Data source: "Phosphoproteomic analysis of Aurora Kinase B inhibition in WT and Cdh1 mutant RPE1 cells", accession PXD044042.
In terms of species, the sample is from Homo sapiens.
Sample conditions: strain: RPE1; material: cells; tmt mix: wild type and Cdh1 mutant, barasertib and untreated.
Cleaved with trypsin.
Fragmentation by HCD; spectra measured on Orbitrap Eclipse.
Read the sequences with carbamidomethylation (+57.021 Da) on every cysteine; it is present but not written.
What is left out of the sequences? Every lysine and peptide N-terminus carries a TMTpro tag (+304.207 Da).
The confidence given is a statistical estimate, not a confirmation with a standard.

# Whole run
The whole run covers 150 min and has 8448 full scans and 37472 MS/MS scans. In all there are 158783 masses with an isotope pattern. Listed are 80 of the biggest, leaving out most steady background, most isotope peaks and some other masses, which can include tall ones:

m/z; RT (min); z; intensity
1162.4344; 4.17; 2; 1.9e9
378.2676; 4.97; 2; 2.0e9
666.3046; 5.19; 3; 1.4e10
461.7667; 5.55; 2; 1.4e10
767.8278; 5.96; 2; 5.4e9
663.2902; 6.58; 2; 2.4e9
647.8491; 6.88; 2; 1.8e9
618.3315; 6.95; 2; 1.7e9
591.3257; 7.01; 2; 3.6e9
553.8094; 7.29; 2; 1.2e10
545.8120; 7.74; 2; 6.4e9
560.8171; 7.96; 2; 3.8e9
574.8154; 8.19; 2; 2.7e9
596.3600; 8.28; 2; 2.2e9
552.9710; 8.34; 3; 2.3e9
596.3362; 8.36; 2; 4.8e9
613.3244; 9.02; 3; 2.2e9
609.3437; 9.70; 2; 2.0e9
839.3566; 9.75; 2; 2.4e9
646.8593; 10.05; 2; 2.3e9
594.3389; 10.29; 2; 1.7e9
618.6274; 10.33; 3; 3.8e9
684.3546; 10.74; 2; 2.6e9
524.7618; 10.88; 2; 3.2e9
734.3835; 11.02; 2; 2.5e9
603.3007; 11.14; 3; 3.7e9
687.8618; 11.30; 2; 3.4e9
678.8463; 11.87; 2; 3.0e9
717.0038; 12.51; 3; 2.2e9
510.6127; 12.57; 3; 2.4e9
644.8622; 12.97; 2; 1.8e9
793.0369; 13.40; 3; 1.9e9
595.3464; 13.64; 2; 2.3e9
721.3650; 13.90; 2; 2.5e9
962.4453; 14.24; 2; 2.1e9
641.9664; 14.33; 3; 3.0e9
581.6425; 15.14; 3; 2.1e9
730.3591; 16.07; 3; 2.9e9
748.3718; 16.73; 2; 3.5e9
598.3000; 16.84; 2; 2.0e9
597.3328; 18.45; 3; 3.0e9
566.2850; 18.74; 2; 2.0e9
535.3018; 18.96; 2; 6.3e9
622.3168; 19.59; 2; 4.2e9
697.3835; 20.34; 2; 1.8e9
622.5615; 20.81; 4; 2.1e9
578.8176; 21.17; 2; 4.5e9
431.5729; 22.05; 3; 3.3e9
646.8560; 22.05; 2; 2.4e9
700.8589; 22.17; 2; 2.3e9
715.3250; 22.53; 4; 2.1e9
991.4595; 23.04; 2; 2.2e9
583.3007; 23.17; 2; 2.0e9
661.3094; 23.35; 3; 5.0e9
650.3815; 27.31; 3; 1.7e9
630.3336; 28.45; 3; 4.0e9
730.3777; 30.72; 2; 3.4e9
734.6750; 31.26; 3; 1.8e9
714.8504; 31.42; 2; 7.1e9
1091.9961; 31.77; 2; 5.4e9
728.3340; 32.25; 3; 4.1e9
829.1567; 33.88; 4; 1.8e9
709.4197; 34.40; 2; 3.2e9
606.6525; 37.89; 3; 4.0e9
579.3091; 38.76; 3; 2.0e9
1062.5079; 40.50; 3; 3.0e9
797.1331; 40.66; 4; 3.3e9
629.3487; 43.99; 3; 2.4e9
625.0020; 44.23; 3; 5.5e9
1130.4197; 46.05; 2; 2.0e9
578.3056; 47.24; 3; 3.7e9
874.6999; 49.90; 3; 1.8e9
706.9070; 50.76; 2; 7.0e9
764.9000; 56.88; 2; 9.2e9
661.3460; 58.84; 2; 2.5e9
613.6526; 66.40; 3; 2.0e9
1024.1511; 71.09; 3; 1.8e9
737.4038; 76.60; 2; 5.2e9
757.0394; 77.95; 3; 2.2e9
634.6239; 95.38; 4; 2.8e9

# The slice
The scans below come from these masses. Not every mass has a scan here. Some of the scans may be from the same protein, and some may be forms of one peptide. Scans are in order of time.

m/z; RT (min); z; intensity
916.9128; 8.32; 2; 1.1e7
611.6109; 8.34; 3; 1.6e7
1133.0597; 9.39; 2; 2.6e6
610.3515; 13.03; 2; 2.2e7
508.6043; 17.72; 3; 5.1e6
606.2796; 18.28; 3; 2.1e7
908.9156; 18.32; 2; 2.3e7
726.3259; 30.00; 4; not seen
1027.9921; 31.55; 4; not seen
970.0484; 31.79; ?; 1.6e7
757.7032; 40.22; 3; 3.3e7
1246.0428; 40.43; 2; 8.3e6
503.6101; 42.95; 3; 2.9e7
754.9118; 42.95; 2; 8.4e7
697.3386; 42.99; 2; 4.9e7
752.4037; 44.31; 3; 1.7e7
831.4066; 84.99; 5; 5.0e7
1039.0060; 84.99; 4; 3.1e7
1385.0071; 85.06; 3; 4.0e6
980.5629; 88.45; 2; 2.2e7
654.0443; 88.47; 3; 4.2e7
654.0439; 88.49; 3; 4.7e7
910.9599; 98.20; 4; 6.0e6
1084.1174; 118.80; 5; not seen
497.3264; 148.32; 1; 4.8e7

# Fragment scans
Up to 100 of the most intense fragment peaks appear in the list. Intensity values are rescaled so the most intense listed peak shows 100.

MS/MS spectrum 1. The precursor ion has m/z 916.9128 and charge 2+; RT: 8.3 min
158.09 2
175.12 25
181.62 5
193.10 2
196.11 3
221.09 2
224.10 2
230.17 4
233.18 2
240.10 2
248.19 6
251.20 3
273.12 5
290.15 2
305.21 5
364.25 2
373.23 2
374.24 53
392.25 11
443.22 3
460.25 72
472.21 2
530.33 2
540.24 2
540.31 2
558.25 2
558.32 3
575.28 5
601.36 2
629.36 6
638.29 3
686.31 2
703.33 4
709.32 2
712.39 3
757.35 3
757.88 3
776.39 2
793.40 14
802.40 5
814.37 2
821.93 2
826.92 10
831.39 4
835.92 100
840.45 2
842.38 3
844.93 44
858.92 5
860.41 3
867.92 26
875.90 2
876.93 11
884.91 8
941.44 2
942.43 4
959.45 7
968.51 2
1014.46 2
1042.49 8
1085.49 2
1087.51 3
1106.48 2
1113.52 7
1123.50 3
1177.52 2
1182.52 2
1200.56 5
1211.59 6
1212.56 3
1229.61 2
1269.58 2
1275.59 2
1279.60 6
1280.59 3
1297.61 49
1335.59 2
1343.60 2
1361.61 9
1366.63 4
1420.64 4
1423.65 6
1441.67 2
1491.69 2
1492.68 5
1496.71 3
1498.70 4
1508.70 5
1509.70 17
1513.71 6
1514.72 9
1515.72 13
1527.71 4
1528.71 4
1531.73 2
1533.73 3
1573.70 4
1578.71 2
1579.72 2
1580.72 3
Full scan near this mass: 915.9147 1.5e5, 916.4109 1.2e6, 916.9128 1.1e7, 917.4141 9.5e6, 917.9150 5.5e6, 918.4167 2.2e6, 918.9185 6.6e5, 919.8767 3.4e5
Shortlist: {"S[Phospho]PSAM[Oxidation]QQQDGLDR": 0.99}
Assignments:
158.09 → y1-NH3
175.12 → y1
273.12 → y2-NH3
290.15 → y2
305.21 → intact tag
443.22 → y4-NH3
460.25 → y4
472.21 → b1
558.25 → y5-NH3
558.32 → b3-H3PO4
575.28 → y5
629.36 → b4-H3PO4
638.29 → b3-H2O
686.31 → y6-NH3
703.33 → y6
709.32 → b4-H2O
776.39 → b5-H3PO4
814.37 → y7-NH3
831.39 → y7
867.92 → prec-H3PO4 2+
884.91 → prec-CH4SO 2+
941.44 → y8-H2O
942.43 → y8-NH3
959.45 → y8
1042.49 → y9-CH4SO
1106.48 → y9
1113.52 → y10-CH4SO
1177.52 → y10
1200.56 → y11-CH4SO
1275.59 → b9-H3PO4
1297.61 → y12-CH4SO
1343.60 → y12-H2O
1361.61 → y12

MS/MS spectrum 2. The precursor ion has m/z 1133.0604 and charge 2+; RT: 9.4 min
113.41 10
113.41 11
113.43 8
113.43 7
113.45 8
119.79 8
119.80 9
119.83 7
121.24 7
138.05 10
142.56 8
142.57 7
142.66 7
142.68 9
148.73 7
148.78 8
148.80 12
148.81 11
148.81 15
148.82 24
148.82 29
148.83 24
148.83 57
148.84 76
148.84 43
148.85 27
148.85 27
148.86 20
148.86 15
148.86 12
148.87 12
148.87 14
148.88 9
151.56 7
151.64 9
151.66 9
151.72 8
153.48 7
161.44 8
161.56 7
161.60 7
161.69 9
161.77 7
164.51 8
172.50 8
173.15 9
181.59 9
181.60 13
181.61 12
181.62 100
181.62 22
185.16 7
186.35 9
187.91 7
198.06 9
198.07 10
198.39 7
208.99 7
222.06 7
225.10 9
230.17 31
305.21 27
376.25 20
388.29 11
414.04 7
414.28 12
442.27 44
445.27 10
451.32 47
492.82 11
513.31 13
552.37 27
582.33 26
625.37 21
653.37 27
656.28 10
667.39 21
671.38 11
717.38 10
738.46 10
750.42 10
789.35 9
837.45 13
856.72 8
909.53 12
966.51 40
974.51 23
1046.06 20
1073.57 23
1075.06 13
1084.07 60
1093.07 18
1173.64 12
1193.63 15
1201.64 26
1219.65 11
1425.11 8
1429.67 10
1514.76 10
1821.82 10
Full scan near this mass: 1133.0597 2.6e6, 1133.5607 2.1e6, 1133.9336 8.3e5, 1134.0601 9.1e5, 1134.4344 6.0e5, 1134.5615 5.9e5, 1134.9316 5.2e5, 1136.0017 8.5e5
Shortlist: {"HAS[Phospho]APSHVQPSDSEK": 0.50, "HASAPS[Phospho]HVQPSDSEK": 0.50}
The site of the modification is ambiguous.
Assignments under the best match:
305.21 → intact tag
414.28 → a1
442.27 → b1
451.32 → y1
513.31 → b2
582.33 → b3-H3PO4
653.37 → b4-H3PO4
667.39 → y3
750.42 → b5-H3PO4
837.45 → b6-H3PO4
966.51 → y6
974.51 → b7-H3PO4
1073.57 → b8-H3PO4
1084.07 → prec-H3PO4 2+
1193.63 → y8
1201.64 → b9-H3PO4
1514.76 → y11

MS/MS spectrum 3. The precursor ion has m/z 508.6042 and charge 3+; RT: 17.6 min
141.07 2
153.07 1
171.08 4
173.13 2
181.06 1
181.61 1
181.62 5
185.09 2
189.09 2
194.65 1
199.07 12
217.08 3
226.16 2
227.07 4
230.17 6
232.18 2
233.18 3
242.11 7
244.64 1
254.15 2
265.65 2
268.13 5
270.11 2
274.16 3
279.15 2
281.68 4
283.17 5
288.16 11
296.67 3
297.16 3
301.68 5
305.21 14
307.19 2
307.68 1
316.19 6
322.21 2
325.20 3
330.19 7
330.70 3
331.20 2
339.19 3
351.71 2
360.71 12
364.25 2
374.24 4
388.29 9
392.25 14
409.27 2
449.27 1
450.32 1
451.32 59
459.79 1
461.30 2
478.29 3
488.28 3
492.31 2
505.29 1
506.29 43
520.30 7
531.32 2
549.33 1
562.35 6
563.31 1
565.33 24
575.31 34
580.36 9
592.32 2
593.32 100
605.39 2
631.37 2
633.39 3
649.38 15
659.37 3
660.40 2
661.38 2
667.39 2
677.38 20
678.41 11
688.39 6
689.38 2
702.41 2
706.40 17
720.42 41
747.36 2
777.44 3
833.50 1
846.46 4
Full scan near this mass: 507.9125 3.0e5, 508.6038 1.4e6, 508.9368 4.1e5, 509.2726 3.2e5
Shortlist: {"SNSLAS[Phospho]EK": 0.99}
Assignments:
226.16 → y1 2+
281.68 → y2-H2O 2+
305.21 → intact tag
325.20 → y3-H3PO4 2+
360.71 → y4-H3PO4 2+
364.25 → a1
392.25 → b1
451.32 → y1
478.29 → a2
488.28 → b2-H2O
506.29 → b2
562.35 → y2-H2O
565.33 → a3
575.31 → b3-H2O
580.36 → y2
593.32 → b3
649.38 → y3-H3PO4
678.41 → a4
688.39 → b4-H2O
689.38 → b4-NH3
706.40 → b4
720.42 → y4-H3PO4
747.36 → y3
777.44 → b5
833.50 → y5-H3PO4
846.46 → b6-H3PO4

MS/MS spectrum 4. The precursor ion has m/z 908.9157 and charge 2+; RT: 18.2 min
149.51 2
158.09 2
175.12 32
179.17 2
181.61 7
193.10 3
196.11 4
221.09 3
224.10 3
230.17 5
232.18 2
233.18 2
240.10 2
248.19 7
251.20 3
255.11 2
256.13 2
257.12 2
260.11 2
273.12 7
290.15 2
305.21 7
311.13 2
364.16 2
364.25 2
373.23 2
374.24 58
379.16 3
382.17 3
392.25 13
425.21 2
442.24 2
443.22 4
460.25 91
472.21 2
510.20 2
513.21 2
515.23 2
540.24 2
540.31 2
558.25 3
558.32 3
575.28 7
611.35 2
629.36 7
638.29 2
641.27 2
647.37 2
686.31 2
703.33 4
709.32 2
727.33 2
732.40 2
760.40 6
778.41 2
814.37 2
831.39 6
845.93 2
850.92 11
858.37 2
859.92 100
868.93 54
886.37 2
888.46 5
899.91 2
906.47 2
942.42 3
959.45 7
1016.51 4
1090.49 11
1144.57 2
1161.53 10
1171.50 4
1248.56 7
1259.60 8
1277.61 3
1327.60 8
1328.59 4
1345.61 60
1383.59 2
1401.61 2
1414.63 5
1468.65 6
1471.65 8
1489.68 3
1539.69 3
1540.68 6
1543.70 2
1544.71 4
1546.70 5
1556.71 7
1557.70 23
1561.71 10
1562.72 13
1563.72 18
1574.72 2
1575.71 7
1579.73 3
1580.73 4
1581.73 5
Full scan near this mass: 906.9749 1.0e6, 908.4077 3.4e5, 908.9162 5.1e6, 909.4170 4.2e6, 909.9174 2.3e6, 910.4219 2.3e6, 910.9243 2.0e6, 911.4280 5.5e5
Relative to scan 1, this peptide measures about 15.99 Da lighter. The peaks in common include that scan's b1, y1, y2, y4, y5, y6, y7 and y8. Shifted by that mass: scan 1's y9 to 1090.49, y10 to 1161.53, y12 to 1345.61.
Shortlist: {"S[Phospho]PSAMQQQDGLDR": 0.99}
Assignments:
158.09 → y1-NH3
175.12 → y1
256.13 → internal PSA
257.12 → internal QQ
260.11 → internal MQ
273.12 → y2-NH3
290.15 → y2
305.21 → intact tag
442.24 → y4-H2O
443.22 → y4-NH3
460.25 → y4
472.21 → b1
515.23 → internal PSAMQ
558.25 → y5-NH3
558.32 → b3-H3PO4
575.28 → y5
629.36 → b4-H3PO4
638.29 → b3-H2O
686.31 → y6-NH3
703.33 → y6
709.32 → b4-H2O
727.33 → b4
760.40 → b5-H3PO4
814.37 → y7-NH3
831.39 → y7
858.37 → b5
859.92 → prec-H3PO4 2+
888.46 → b6-H3PO4
899.91 → prec-H2O 2+
942.42 → y8-NH3
959.45 → y8
1016.51 → b7-H3PO4
1090.49 → y9
1144.57 → b8-H3PO4
1161.53 → y10
1248.56 → y11
1259.60 → b9-H3PO4
1327.60 → y12-H2O
1328.59 → y12-NH3
1345.61 → y12

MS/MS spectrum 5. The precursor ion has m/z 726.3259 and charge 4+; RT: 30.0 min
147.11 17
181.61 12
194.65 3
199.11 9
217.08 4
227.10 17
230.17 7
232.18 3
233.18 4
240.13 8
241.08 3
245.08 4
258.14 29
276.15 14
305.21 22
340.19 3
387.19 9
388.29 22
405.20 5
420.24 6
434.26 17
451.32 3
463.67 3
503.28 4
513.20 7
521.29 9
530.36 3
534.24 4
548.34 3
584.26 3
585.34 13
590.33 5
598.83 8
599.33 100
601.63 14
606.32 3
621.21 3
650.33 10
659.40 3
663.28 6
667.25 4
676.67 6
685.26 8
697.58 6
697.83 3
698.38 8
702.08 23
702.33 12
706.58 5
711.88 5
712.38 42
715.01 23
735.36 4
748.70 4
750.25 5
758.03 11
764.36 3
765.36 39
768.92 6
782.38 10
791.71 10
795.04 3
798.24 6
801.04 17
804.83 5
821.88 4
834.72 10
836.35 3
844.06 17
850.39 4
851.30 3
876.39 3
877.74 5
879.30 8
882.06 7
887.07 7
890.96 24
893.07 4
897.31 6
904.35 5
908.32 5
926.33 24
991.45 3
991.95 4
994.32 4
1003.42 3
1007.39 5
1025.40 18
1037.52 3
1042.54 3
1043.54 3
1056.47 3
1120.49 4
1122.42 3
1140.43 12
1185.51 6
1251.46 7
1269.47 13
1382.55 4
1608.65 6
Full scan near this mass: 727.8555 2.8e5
Shortlist: unidentified

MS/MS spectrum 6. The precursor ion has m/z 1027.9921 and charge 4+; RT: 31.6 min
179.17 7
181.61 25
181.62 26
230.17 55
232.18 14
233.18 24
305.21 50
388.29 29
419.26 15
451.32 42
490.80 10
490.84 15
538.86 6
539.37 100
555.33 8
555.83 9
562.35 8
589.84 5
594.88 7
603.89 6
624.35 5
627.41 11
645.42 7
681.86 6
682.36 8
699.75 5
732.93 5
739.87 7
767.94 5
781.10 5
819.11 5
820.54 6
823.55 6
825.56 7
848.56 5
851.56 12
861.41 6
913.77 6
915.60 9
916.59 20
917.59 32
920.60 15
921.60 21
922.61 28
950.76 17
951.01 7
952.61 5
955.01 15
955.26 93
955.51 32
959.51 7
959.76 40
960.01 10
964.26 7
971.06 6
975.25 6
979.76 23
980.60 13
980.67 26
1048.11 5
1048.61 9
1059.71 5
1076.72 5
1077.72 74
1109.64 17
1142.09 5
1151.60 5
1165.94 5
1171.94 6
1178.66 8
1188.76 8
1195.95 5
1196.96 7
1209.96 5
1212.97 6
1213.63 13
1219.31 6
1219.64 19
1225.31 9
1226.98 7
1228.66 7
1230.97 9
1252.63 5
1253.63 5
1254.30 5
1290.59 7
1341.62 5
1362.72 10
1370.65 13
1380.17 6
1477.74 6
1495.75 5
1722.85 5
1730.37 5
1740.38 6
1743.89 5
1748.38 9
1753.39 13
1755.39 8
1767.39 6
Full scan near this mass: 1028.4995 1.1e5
Shortlist: no reliable match

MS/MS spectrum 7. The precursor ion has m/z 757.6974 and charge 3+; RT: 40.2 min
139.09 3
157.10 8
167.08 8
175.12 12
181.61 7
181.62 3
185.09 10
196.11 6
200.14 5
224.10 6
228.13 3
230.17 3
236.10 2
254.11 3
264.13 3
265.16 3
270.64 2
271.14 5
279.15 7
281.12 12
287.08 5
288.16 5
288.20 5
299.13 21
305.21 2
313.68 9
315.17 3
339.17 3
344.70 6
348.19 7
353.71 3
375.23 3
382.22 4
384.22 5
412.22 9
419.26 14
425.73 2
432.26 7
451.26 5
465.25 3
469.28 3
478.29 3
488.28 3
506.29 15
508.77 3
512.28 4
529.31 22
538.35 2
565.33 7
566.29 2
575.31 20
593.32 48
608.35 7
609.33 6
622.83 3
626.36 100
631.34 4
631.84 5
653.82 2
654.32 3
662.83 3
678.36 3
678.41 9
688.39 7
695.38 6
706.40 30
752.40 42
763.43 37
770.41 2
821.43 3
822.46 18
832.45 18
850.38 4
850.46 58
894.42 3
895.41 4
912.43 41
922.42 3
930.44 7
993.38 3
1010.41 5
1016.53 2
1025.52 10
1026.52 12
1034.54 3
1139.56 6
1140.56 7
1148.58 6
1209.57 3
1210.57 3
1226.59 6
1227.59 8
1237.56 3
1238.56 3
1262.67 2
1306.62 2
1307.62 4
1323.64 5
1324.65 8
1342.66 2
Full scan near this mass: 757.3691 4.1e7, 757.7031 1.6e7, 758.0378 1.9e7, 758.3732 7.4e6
Shortlist: {"NSSLGSPSNLCGS[Phospho]PPGSIR": 0.99}
Assignments:
157.10 → internal SP-CO
167.08 → internal SP-H2O
175.12 → y1
185.09 → internal SP
200.14 → internal NL-CO
228.13 → internal NL
265.16 → y5 2+
281.12 → internal PSN-H2O
288.20 → y2
299.13 → internal PSN
305.21 → intact tag
313.68 → y6 2+
315.17 → internal SNL
339.17 → internal PPGS
348.19 → y7-H3PO4 2+
375.23 → y3
412.22 → internal PSNL
419.26 → b1
432.26 → y4
478.29 → a2
488.28 → b2-H2O
506.29 → b2
512.28 → y5-NH3
529.31 → y5
565.33 → a3
575.31 → b3-H2O
593.32 → b3
608.35 → y6-H2O
609.33 → y6-NH3
626.36 → y6
678.41 → a4
688.39 → b4-H2O
695.38 → y7-H3PO4
706.40 → b4
752.40 → y8-H3PO4
763.43 → b5
822.46 → a6
832.45 → b6-H2O
850.38 → y8
850.46 → b6
912.43 → y9-H3PO4
993.38 → y9-NH3
1010.41 → y9
1016.53 → b8-H2O
1025.52 → y10-H3PO4
1026.52 → y10-H3PO4 isotope
1034.54 → b8
1139.56 → y11-H3PO4
1140.56 → y11-H3PO4 isotope
1148.58 → b9
1226.59 → y12-H3PO4
1227.59 → y12-H3PO4 isotope
1323.64 → y13-H3PO4
1324.65 → y13-H3PO4 isotope

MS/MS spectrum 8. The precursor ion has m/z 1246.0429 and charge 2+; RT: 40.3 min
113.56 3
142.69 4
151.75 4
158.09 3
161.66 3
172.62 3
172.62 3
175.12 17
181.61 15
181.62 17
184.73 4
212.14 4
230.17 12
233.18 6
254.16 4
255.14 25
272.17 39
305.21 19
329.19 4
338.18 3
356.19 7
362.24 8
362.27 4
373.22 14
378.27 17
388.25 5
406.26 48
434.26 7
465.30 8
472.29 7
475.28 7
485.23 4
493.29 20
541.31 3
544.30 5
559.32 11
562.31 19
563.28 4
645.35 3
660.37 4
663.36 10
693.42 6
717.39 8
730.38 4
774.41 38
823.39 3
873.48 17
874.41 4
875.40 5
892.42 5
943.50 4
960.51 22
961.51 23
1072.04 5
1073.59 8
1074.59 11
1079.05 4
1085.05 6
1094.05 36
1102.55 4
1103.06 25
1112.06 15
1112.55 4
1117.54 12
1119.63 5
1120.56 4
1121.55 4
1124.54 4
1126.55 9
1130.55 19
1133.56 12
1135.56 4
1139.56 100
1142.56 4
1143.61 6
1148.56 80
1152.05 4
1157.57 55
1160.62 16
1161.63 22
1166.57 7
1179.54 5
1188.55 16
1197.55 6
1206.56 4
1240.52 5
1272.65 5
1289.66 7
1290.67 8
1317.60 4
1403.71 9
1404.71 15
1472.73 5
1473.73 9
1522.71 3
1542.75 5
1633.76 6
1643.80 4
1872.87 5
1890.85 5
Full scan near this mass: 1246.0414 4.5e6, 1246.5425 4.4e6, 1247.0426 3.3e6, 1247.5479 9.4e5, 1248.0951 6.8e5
Shortlist: {"TSS[Phospho]TCS[Phospho]NESLSVGGTSVTPR": 0.80, "TSST[Phospho]CS[Phospho]NESLSVGGTSVTPR": 0.15}
The site of the modification is ambiguous.
Assignments under the best match:
158.09 → y1-NH3
175.12 → y1
254.16 → y2-H2O
255.14 → y2-NH3
272.17 → y2
305.21 → intact tag
356.19 → y3-NH3
373.22 → y3
378.27 → a1
406.26 → b1
465.30 → a2
472.29 → y4
475.28 → b2-H2O
493.29 → b2
541.31 → y5-H2O
559.32 → y5
562.31 → b3-H3PO4
660.37 → y6
663.36 → b4-H3PO4
717.39 → y7
774.41 → y8
823.39 → b5-H3PO4
873.48 → y9
960.51 → y10
961.51 → y10 isotope
1073.59 → y11
1160.62 → y12
1161.63 → y12 isotope
1289.66 → y13
1290.67 → y13 isotope
1403.71 → y14
1404.71 → y14 isotope
1472.73 → y15-H3PO4

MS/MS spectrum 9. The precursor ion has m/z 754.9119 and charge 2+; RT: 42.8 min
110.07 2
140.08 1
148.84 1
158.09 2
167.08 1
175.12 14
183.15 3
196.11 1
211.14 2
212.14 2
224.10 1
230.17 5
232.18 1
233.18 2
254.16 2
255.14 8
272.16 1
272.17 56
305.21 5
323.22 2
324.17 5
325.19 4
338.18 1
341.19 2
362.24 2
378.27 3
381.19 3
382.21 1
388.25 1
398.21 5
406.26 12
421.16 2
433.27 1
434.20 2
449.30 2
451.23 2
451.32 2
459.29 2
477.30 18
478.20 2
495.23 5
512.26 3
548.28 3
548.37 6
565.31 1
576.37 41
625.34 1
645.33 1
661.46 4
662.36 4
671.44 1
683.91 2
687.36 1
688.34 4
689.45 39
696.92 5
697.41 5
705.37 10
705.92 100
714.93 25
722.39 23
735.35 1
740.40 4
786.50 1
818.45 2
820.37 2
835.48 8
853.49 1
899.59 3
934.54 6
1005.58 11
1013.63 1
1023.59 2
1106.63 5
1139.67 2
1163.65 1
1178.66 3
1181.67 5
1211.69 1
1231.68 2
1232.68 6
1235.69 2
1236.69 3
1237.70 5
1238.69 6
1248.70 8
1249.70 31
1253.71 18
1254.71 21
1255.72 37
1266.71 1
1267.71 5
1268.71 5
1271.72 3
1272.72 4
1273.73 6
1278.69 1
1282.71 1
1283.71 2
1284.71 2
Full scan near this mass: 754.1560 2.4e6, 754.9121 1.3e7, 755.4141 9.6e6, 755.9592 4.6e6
Shortlist: {"TAVIPINGS[Phospho]PR": 0.99}
Assignments:
158.09 → y1-NH3
175.12 → y1
183.15 → internal IP-CO
211.14 → internal IP
254.16 → y2-H2O
255.14 → y2-NH3
272.17 → y2
305.21 → intact tag
325.19 → internal PIN
341.19 → y3-H3PO4
378.27 → a1
382.21 → internal PING
398.21 → y4-H3PO4
406.26 → b1
421.16 → y3-H2O
449.30 → a2
459.29 → b2-H2O
477.30 → b2
512.26 → y5-H3PO4
548.37 → a3
576.37 → b3
625.34 → y6-H3PO4
661.46 → a4
671.44 → b4-H2O
689.45 → b4
705.92 → prec-H3PO4 2+
722.39 → y7-H3PO4
786.50 → b5
820.37 → y7
835.48 → y8-H3PO4
899.59 → b6
934.54 → y9-H3PO4
1005.58 → y10-H3PO4
1013.63 → b7
1139.67 → b9-H3PO4

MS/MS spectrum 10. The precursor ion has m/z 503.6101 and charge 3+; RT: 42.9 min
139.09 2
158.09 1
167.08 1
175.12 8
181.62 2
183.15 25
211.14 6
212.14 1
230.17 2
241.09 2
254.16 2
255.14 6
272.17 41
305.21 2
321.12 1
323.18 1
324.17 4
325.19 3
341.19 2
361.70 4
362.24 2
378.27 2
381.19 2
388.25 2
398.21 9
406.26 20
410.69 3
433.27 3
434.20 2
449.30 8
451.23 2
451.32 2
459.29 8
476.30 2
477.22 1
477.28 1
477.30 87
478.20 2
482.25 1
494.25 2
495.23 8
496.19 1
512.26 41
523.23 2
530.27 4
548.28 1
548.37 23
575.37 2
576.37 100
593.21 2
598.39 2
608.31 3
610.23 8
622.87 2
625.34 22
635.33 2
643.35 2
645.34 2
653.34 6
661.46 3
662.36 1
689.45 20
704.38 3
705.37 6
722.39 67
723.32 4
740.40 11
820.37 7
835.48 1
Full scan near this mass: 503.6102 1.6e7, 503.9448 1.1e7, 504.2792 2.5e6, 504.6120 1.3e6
Same neutral mass as scan 9, at another charge and at about the same time. The peaks in common include that scan's b1, b2, b3, b4, y1, y2 and y7.
Shortlist: {"TAVIPINGS[Phospho]PR": 0.99}
Assignments:
158.09 → y1-NH3
175.12 → y1
183.15 → internal IP-CO
211.14 → internal IP
254.16 → y2-H2O
255.14 → y2-NH3
272.17 → y2
305.21 → intact tag
325.19 → internal PIN
341.19 → y3-H3PO4
361.70 → y7-H3PO4 2+
378.27 → a1
398.21 → y4-H3PO4
406.26 → b1
410.69 → y7 2+
449.30 → a2
459.29 → b2-H2O
477.30 → b2
496.19 → y4
512.26 → y5-H3PO4
548.37 → a3
576.37 → b3
593.21 → y5-NH3
610.23 → y5
625.34 → y6-H3PO4
661.46 → a4
689.45 → b4
722.39 → y7-H3PO4
723.32 → y6
820.37 → y7
835.48 → y8-H3PO4

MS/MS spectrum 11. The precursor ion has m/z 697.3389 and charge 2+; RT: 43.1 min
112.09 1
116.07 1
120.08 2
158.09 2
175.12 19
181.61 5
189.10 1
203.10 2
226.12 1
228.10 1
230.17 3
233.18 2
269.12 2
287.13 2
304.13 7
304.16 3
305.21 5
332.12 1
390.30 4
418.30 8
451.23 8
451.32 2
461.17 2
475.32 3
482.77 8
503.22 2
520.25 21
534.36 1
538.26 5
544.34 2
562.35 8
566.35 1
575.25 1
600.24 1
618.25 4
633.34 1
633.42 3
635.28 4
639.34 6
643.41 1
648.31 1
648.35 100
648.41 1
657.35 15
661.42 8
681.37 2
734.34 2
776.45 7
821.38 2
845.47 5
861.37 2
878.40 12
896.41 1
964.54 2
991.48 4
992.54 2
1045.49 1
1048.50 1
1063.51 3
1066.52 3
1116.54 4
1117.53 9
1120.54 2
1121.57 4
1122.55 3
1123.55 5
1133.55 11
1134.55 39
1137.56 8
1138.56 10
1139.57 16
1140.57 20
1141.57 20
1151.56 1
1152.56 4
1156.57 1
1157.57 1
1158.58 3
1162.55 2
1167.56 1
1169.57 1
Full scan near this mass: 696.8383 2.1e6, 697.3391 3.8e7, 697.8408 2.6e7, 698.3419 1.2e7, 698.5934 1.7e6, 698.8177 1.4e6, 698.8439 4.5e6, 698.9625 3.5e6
Shortlist: {"LGSVDS[Phospho]FER": 0.99}
Assignments:
112.09 → immonium R-NH3
120.08 → immonium F
158.09 → y1-NH3
175.12 → y1
287.13 → y2-NH3
304.16 → y2
305.21 → intact tag
390.30 → a1
418.30 → b1
451.23 → y3
475.32 → b2
520.25 → y4-H3PO4
534.36 → a3
544.34 → b3-H2O
562.35 → b3
633.42 → a4
635.28 → y5-H3PO4
643.41 → b4-H2O
648.35 → prec-H3PO4 2+
661.42 → b4
734.34 → y6-H3PO4
776.45 → b5
821.38 → y7-H3PO4
845.47 → b6-H3PO4
878.40 → y8-H3PO4
992.54 → b7-H3PO4

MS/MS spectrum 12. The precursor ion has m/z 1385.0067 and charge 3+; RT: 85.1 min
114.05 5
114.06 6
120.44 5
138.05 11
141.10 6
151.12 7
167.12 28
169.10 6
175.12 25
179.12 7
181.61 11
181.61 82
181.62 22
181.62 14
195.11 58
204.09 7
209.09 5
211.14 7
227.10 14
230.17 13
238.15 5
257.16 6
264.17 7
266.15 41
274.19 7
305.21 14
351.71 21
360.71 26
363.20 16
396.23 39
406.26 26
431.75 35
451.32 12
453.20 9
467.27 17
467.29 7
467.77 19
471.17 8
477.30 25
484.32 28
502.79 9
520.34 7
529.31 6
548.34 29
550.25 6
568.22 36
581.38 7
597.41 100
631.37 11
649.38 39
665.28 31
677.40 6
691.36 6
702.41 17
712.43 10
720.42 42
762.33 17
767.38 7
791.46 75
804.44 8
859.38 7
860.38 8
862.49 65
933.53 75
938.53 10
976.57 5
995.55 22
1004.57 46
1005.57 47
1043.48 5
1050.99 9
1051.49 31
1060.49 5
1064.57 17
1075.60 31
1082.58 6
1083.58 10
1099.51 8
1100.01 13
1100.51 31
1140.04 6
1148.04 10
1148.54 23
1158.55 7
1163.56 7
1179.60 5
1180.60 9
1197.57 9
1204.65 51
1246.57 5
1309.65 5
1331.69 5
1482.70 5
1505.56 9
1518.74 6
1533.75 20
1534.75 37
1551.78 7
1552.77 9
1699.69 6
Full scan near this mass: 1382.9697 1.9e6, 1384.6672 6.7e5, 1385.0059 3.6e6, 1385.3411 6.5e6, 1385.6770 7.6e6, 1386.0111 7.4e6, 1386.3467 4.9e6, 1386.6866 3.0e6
Shortlist: {"TAATAAAAAAEPPAPPPPPPPEEDPEQDS[Phospho]GPEDLPLVR": 0.99}
Assignments:
141.10 → internal PA-CO
167.12 → internal PP-CO
169.10 → internal PA
175.12 → y1
195.11 → internal PP
209.09 → internal EP-H2O
211.14 → internal LP
227.10 → internal EP
257.16 → y2-NH3
266.15 → internal PPA
274.19 → y2
305.21 → intact tag
363.20 → internal PPAP
406.26 → b1
453.20 → internal PPEE
467.29 → y4-NH3
471.17 → internal PEED
477.30 → b2
484.32 → y4
520.34 → a3
548.34 → b3
550.25 → internal PPPEE
568.22 → internal PPEED
597.41 → y5
631.37 → b4-H2O
649.38 → b4
665.28 → internal PPPEED
702.41 → b5-H2O
712.43 → y6
720.42 → b5
767.38 → y14-H3PO4 2+
791.46 → b6
862.49 → b7
933.53 → b8
938.53 → y8
976.57 → a9
995.55 → y9
1004.57 → b9
1005.57 → b9 isotope
1050.99 → y19-H3PO4 2+
1064.57 → y10-H3PO4
1075.60 → b10
1099.51 → y20-H3PO4 2+
1100.01 → y20-H3PO4 2+ isotope
1100.51 → y20-H3PO4 2+ 2nd isotope
1148.04 → y21-H3PO4 2+
1148.54 → y21-H3PO4 2+ isotope
1179.60 → y11-H3PO4
1204.65 → b11
1533.75 → y14-H3PO4
1534.75 → y14-H3PO4 isotope

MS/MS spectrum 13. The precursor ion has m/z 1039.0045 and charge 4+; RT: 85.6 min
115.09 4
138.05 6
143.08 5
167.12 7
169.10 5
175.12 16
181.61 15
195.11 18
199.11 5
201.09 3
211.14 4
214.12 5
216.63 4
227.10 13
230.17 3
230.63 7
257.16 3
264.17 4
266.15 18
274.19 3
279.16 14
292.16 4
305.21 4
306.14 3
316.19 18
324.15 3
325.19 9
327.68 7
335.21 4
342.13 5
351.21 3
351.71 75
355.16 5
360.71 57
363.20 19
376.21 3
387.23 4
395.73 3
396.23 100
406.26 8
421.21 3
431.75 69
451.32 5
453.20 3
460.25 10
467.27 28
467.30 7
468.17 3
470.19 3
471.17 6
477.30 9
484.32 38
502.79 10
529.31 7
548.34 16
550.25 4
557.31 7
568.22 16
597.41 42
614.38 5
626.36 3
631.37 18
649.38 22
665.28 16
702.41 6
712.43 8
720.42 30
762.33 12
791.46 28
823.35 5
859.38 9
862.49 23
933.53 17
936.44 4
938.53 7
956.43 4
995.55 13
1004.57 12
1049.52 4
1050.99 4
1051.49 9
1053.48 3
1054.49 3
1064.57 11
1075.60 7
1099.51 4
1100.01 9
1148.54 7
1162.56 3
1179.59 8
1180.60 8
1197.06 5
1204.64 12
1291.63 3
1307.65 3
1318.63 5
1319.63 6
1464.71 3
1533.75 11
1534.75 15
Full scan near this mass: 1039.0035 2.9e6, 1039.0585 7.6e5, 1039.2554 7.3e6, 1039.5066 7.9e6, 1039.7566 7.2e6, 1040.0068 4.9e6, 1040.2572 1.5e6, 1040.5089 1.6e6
The same neutral mass as scan 12, in a different charge state. The peaks in common include that scan's b11, y1, y2, y4, y5, y6, y8 and y9.
Shortlist: {"TAATAAAAAAEPPAPPPPPPPEEDPEQDS[Phospho]GPEDLPLVR": 0.99}
Assignments:
175.12 → y1
214.12 → internal AAA
257.16 → y2-NH3
266.15 → internal PPA
274.19 → y2
292.16 → internal PPP
305.21 → intact tag
306.14 → internal EPP-H2O
324.15 → internal EPP
342.13 → internal EDP
355.16 → internal PEQ
363.20 → internal PPAP
406.26 → b1
421.21 → internal PPPE
453.20 → internal PPEE
460.25 → internal PPAPP
467.30 → y4-NH3
470.19 → internal DPEQ
471.17 → internal PEED
477.30 → b2
484.32 → y4
548.34 → b3
550.25 → internal PPPEE
557.31 → internal PPAPPP
568.22 → internal PPEED
597.41 → y5
631.37 → b4-H2O
649.38 → b4
665.28 → internal PPPEED
702.41 → b5-H2O
712.43 → y6
720.42 → b5
791.46 → b6
862.49 → b7
933.53 → b8
938.53 → y8
995.55 → y9
1004.57 → b9
1050.99 → y19-H3PO4 2+
1051.49 → y19-H3PO4 2+ isotope
1064.57 → y10-H3PO4
1075.60 → b10
1099.51 → y20-H3PO4 2+
1100.01 → y20-H3PO4 2+ isotope
1162.56 → y10
1179.59 → y11-H3PO4
1180.60 → y11-H3PO4 isotope
1204.64 → b11
1307.65 → y12-H3PO4
1533.75 → y14-H3PO4
1534.75 → y14-H3PO4 isotope

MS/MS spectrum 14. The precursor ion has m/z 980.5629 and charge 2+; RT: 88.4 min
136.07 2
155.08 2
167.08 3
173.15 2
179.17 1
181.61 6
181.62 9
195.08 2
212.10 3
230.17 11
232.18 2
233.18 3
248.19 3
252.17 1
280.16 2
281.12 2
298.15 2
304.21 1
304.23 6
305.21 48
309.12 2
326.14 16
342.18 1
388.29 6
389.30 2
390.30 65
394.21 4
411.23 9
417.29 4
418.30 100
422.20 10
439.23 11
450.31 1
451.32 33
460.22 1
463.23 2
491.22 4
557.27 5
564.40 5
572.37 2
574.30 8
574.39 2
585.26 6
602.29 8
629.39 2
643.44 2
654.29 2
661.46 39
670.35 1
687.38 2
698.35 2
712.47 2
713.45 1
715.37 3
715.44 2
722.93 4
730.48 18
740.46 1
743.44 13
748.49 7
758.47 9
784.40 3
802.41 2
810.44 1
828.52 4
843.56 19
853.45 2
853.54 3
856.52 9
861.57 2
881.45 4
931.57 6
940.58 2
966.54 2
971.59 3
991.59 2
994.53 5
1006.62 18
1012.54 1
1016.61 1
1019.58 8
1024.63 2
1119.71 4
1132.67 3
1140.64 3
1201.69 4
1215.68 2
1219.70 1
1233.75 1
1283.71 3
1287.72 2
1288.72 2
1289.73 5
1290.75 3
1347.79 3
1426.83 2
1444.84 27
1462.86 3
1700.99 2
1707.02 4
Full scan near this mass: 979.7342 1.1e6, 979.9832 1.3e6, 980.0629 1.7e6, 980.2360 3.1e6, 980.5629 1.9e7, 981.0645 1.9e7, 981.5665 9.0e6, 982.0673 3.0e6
Shortlist: {"IPGGNIYIS[Phospho]PLK": 0.99}
Assignments:
136.07 → immonium Y
155.08 → internal PG
212.10 → internal PGG
305.21 → intact tag
326.14 → internal PGGN
342.18 → internal GGNI
390.30 → a1
418.30 → b1
439.23 → internal PGGNI
451.32 → y1
491.22 → internal IS[Phospho]PL
564.40 → y2
572.37 → b3
602.29 → internal PGGNIY
629.39 → b4
643.44 → y3-H2O
661.46 → y3
715.44 → a5
722.93 → y11-H3PO4 2+
730.48 → y4-H3PO4
743.44 → b5
810.44 → y4-H2O
828.52 → a6
843.56 → y5-H3PO4
856.52 → b6
931.57 → prec-H3PO4 2+
991.59 → a7
1006.62 → y6-H3PO4
1019.58 → b7
1119.71 → y7-H3PO4
1132.67 → b8
1201.69 → b9-H3PO4
1233.75 → y8-H3PO4
1347.79 → y10-H3PO4
1444.84 → y11-H3PO4

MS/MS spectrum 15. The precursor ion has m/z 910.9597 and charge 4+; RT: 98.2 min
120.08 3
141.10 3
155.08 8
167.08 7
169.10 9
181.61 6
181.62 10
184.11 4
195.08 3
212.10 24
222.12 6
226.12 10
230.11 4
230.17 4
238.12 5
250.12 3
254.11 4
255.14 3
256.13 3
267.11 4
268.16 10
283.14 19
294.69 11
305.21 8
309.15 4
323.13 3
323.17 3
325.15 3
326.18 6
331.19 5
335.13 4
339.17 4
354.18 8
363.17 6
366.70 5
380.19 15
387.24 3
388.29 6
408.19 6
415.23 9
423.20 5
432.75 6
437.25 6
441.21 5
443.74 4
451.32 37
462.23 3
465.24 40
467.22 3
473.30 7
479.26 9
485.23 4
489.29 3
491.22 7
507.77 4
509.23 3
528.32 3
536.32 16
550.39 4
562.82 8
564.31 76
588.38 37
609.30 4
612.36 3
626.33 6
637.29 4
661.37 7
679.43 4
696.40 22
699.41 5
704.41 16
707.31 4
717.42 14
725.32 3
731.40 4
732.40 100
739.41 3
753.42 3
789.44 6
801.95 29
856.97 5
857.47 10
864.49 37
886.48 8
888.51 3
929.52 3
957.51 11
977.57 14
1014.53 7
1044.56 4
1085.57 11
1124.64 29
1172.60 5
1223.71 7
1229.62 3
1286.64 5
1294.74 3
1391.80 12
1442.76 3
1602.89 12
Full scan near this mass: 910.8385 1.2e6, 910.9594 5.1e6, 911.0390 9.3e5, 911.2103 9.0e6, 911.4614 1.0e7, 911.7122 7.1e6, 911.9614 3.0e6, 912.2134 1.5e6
Shortlist: {"CVPAPGAGASGGTS[Phospho]PSATQPNPAVFIFEHK": 0.70, "CVPAPGAGASGGTSPS[Phospho]ATQPNPAVFIFEHK": 0.15, "CVPAPGAGASGGT[Phospho]SPSATQPNPAVFIFEHK": 0.05, "CVPAPGAGASGGTSPSAT[Phospho]QPNPAVFIFEHK": 0.05}
The site of the modification is ambiguous.
Assignments under the best match:
120.08 → immonium F
141.10 → internal PA-CO
155.08 → internal PG
169.10 → internal PA
184.11 → internal PN-CO
212.10 → internal PN
226.12 → internal QP
230.11 → internal TQ
238.12 → internal PSA-H2O
256.13 → internal PSA
267.11 → internal EH
268.16 → internal VPA
283.14 → internal NPA
294.69 → y2 2+
305.21 → intact tag
309.15 → internal PNP
323.17 → internal PAPG
354.18 → internal PGAGA
380.19 → internal PNPA
415.23 → internal PAVF
432.75 → y4 2+
437.25 → a1
441.21 → internal TQPN
451.32 → y1
465.24 → b1
479.26 → internal PNPAV
485.23 → internal PSATQ
489.29 → y5 2+
528.32 → internal PAVFI
536.32 → a2
562.82 → y6 2+
564.31 → b2
588.38 → y2
612.36 → y7 2+
626.33 → internal PNPAVF
661.37 → b3
696.40 → y9 2+
699.41 → y3-H2O
704.41 → a4
717.42 → y3
732.40 → b4
753.42 → y10 2+
801.95 → y11 2+
856.97 → y12-H2O 2+
857.47 → y12-NH3 2+
864.49 → y4
886.48 → b6
929.52 → a7
957.51 → b7
977.57 → y5
1014.53 → b8
1085.57 → b9
1124.64 → y6
1172.60 → b10
1223.71 → y7
1229.62 → b11
1286.64 → b12
1294.74 → y8
1391.80 → y9
1602.89 → y11

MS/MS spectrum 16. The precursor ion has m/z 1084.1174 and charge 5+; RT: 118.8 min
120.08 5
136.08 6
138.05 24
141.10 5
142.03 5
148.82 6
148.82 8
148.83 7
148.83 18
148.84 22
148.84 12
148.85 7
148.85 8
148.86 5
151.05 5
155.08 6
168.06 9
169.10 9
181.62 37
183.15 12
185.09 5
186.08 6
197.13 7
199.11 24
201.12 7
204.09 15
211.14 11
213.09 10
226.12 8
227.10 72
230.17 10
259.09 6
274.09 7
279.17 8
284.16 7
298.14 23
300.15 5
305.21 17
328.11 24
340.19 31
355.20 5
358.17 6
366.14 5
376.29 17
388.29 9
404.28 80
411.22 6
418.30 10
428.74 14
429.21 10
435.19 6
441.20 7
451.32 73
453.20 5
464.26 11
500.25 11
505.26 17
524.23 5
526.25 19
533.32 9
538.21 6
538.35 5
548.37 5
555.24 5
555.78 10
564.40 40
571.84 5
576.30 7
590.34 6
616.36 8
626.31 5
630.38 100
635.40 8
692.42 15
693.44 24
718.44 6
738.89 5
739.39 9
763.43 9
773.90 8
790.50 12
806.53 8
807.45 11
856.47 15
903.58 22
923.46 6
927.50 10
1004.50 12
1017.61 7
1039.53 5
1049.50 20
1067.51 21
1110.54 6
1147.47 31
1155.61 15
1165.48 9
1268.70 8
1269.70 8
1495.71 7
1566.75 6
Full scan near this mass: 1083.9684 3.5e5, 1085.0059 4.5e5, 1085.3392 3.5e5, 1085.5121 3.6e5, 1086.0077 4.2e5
Shortlist: not identified

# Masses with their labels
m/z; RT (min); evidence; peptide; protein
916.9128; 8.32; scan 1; S[Phospho]PSAM[Oxidation]QQQDGLDR; TBC1D4
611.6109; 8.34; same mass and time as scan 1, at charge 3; S[Phospho]PSAM[Oxidation]QQQDGLDR; TBC1D4
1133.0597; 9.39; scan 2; HAS[Phospho]APSHVQPSDSEK (site uncertain); TBC1D4
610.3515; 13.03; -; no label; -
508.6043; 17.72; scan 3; SNSLAS[Phospho]EK; TBC1D4
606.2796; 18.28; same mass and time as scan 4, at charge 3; S[Phospho]PSAMQQQDGLDR; TBC1D4
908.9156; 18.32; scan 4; S[Phospho]PSAMQQQDGLDR; TBC1D4
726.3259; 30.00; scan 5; no label; -
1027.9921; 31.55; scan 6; no label; -
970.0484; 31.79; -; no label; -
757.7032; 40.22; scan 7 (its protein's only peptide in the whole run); NSSLGSPSNLCGS[Phospho]PPGSIR; UNK (rests on one peptide)
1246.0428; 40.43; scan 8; TSS[Phospho]TCS[Phospho]NESLSVGGTSVTPR (site uncertain); TBC1D4
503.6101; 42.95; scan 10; TAVIPINGS[Phospho]PR; RB1
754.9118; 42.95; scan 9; TAVIPINGS[Phospho]PR; RB1
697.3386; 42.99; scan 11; LGSVDS[Phospho]FER; TBC1D4
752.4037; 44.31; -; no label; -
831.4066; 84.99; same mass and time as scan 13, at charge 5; TAATAAAAAAEPPAPPPPPPPEEDPEQDS[Phospho]GPEDLPLVR; RB1
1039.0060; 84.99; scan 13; TAATAAAAAAEPPAPPPPPPPEEDPEQDS[Phospho]GPEDLPLVR; RB1
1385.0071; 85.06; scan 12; TAATAAAAAAEPPAPPPPPPPEEDPEQDS[Phospho]GPEDLPLVR; RB1
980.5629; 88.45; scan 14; IPGGNIYIS[Phospho]PLK; RB1
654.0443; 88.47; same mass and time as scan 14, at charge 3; IPGGNIYIS[Phospho]PLK; RB1
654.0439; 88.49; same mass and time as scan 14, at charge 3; IPGGNIYIS[Phospho]PLK; RB1
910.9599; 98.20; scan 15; CVPAPGAGASGGTS[Phospho]PSATQPNPAVFIFEHK (site uncertain); TBC1D4
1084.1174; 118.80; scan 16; no label; -
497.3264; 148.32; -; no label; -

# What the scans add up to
- Scans 1, 2, 3, 4, 8, 11 and 15: 6 peptides of TBC1 domain family member 4 (TBC1D4, O60343). These scans cover residues 93-122, 339-353, 586-602, 749-768 and 787-799 of its 1298 residues.
- Scans 9, 10, 12, 13 and 14: 3 peptides of Retinoblastoma-associated protein (RB1, P06400). These scans cover residues 9-46, 241-251 and 799-810 of its 928 residues.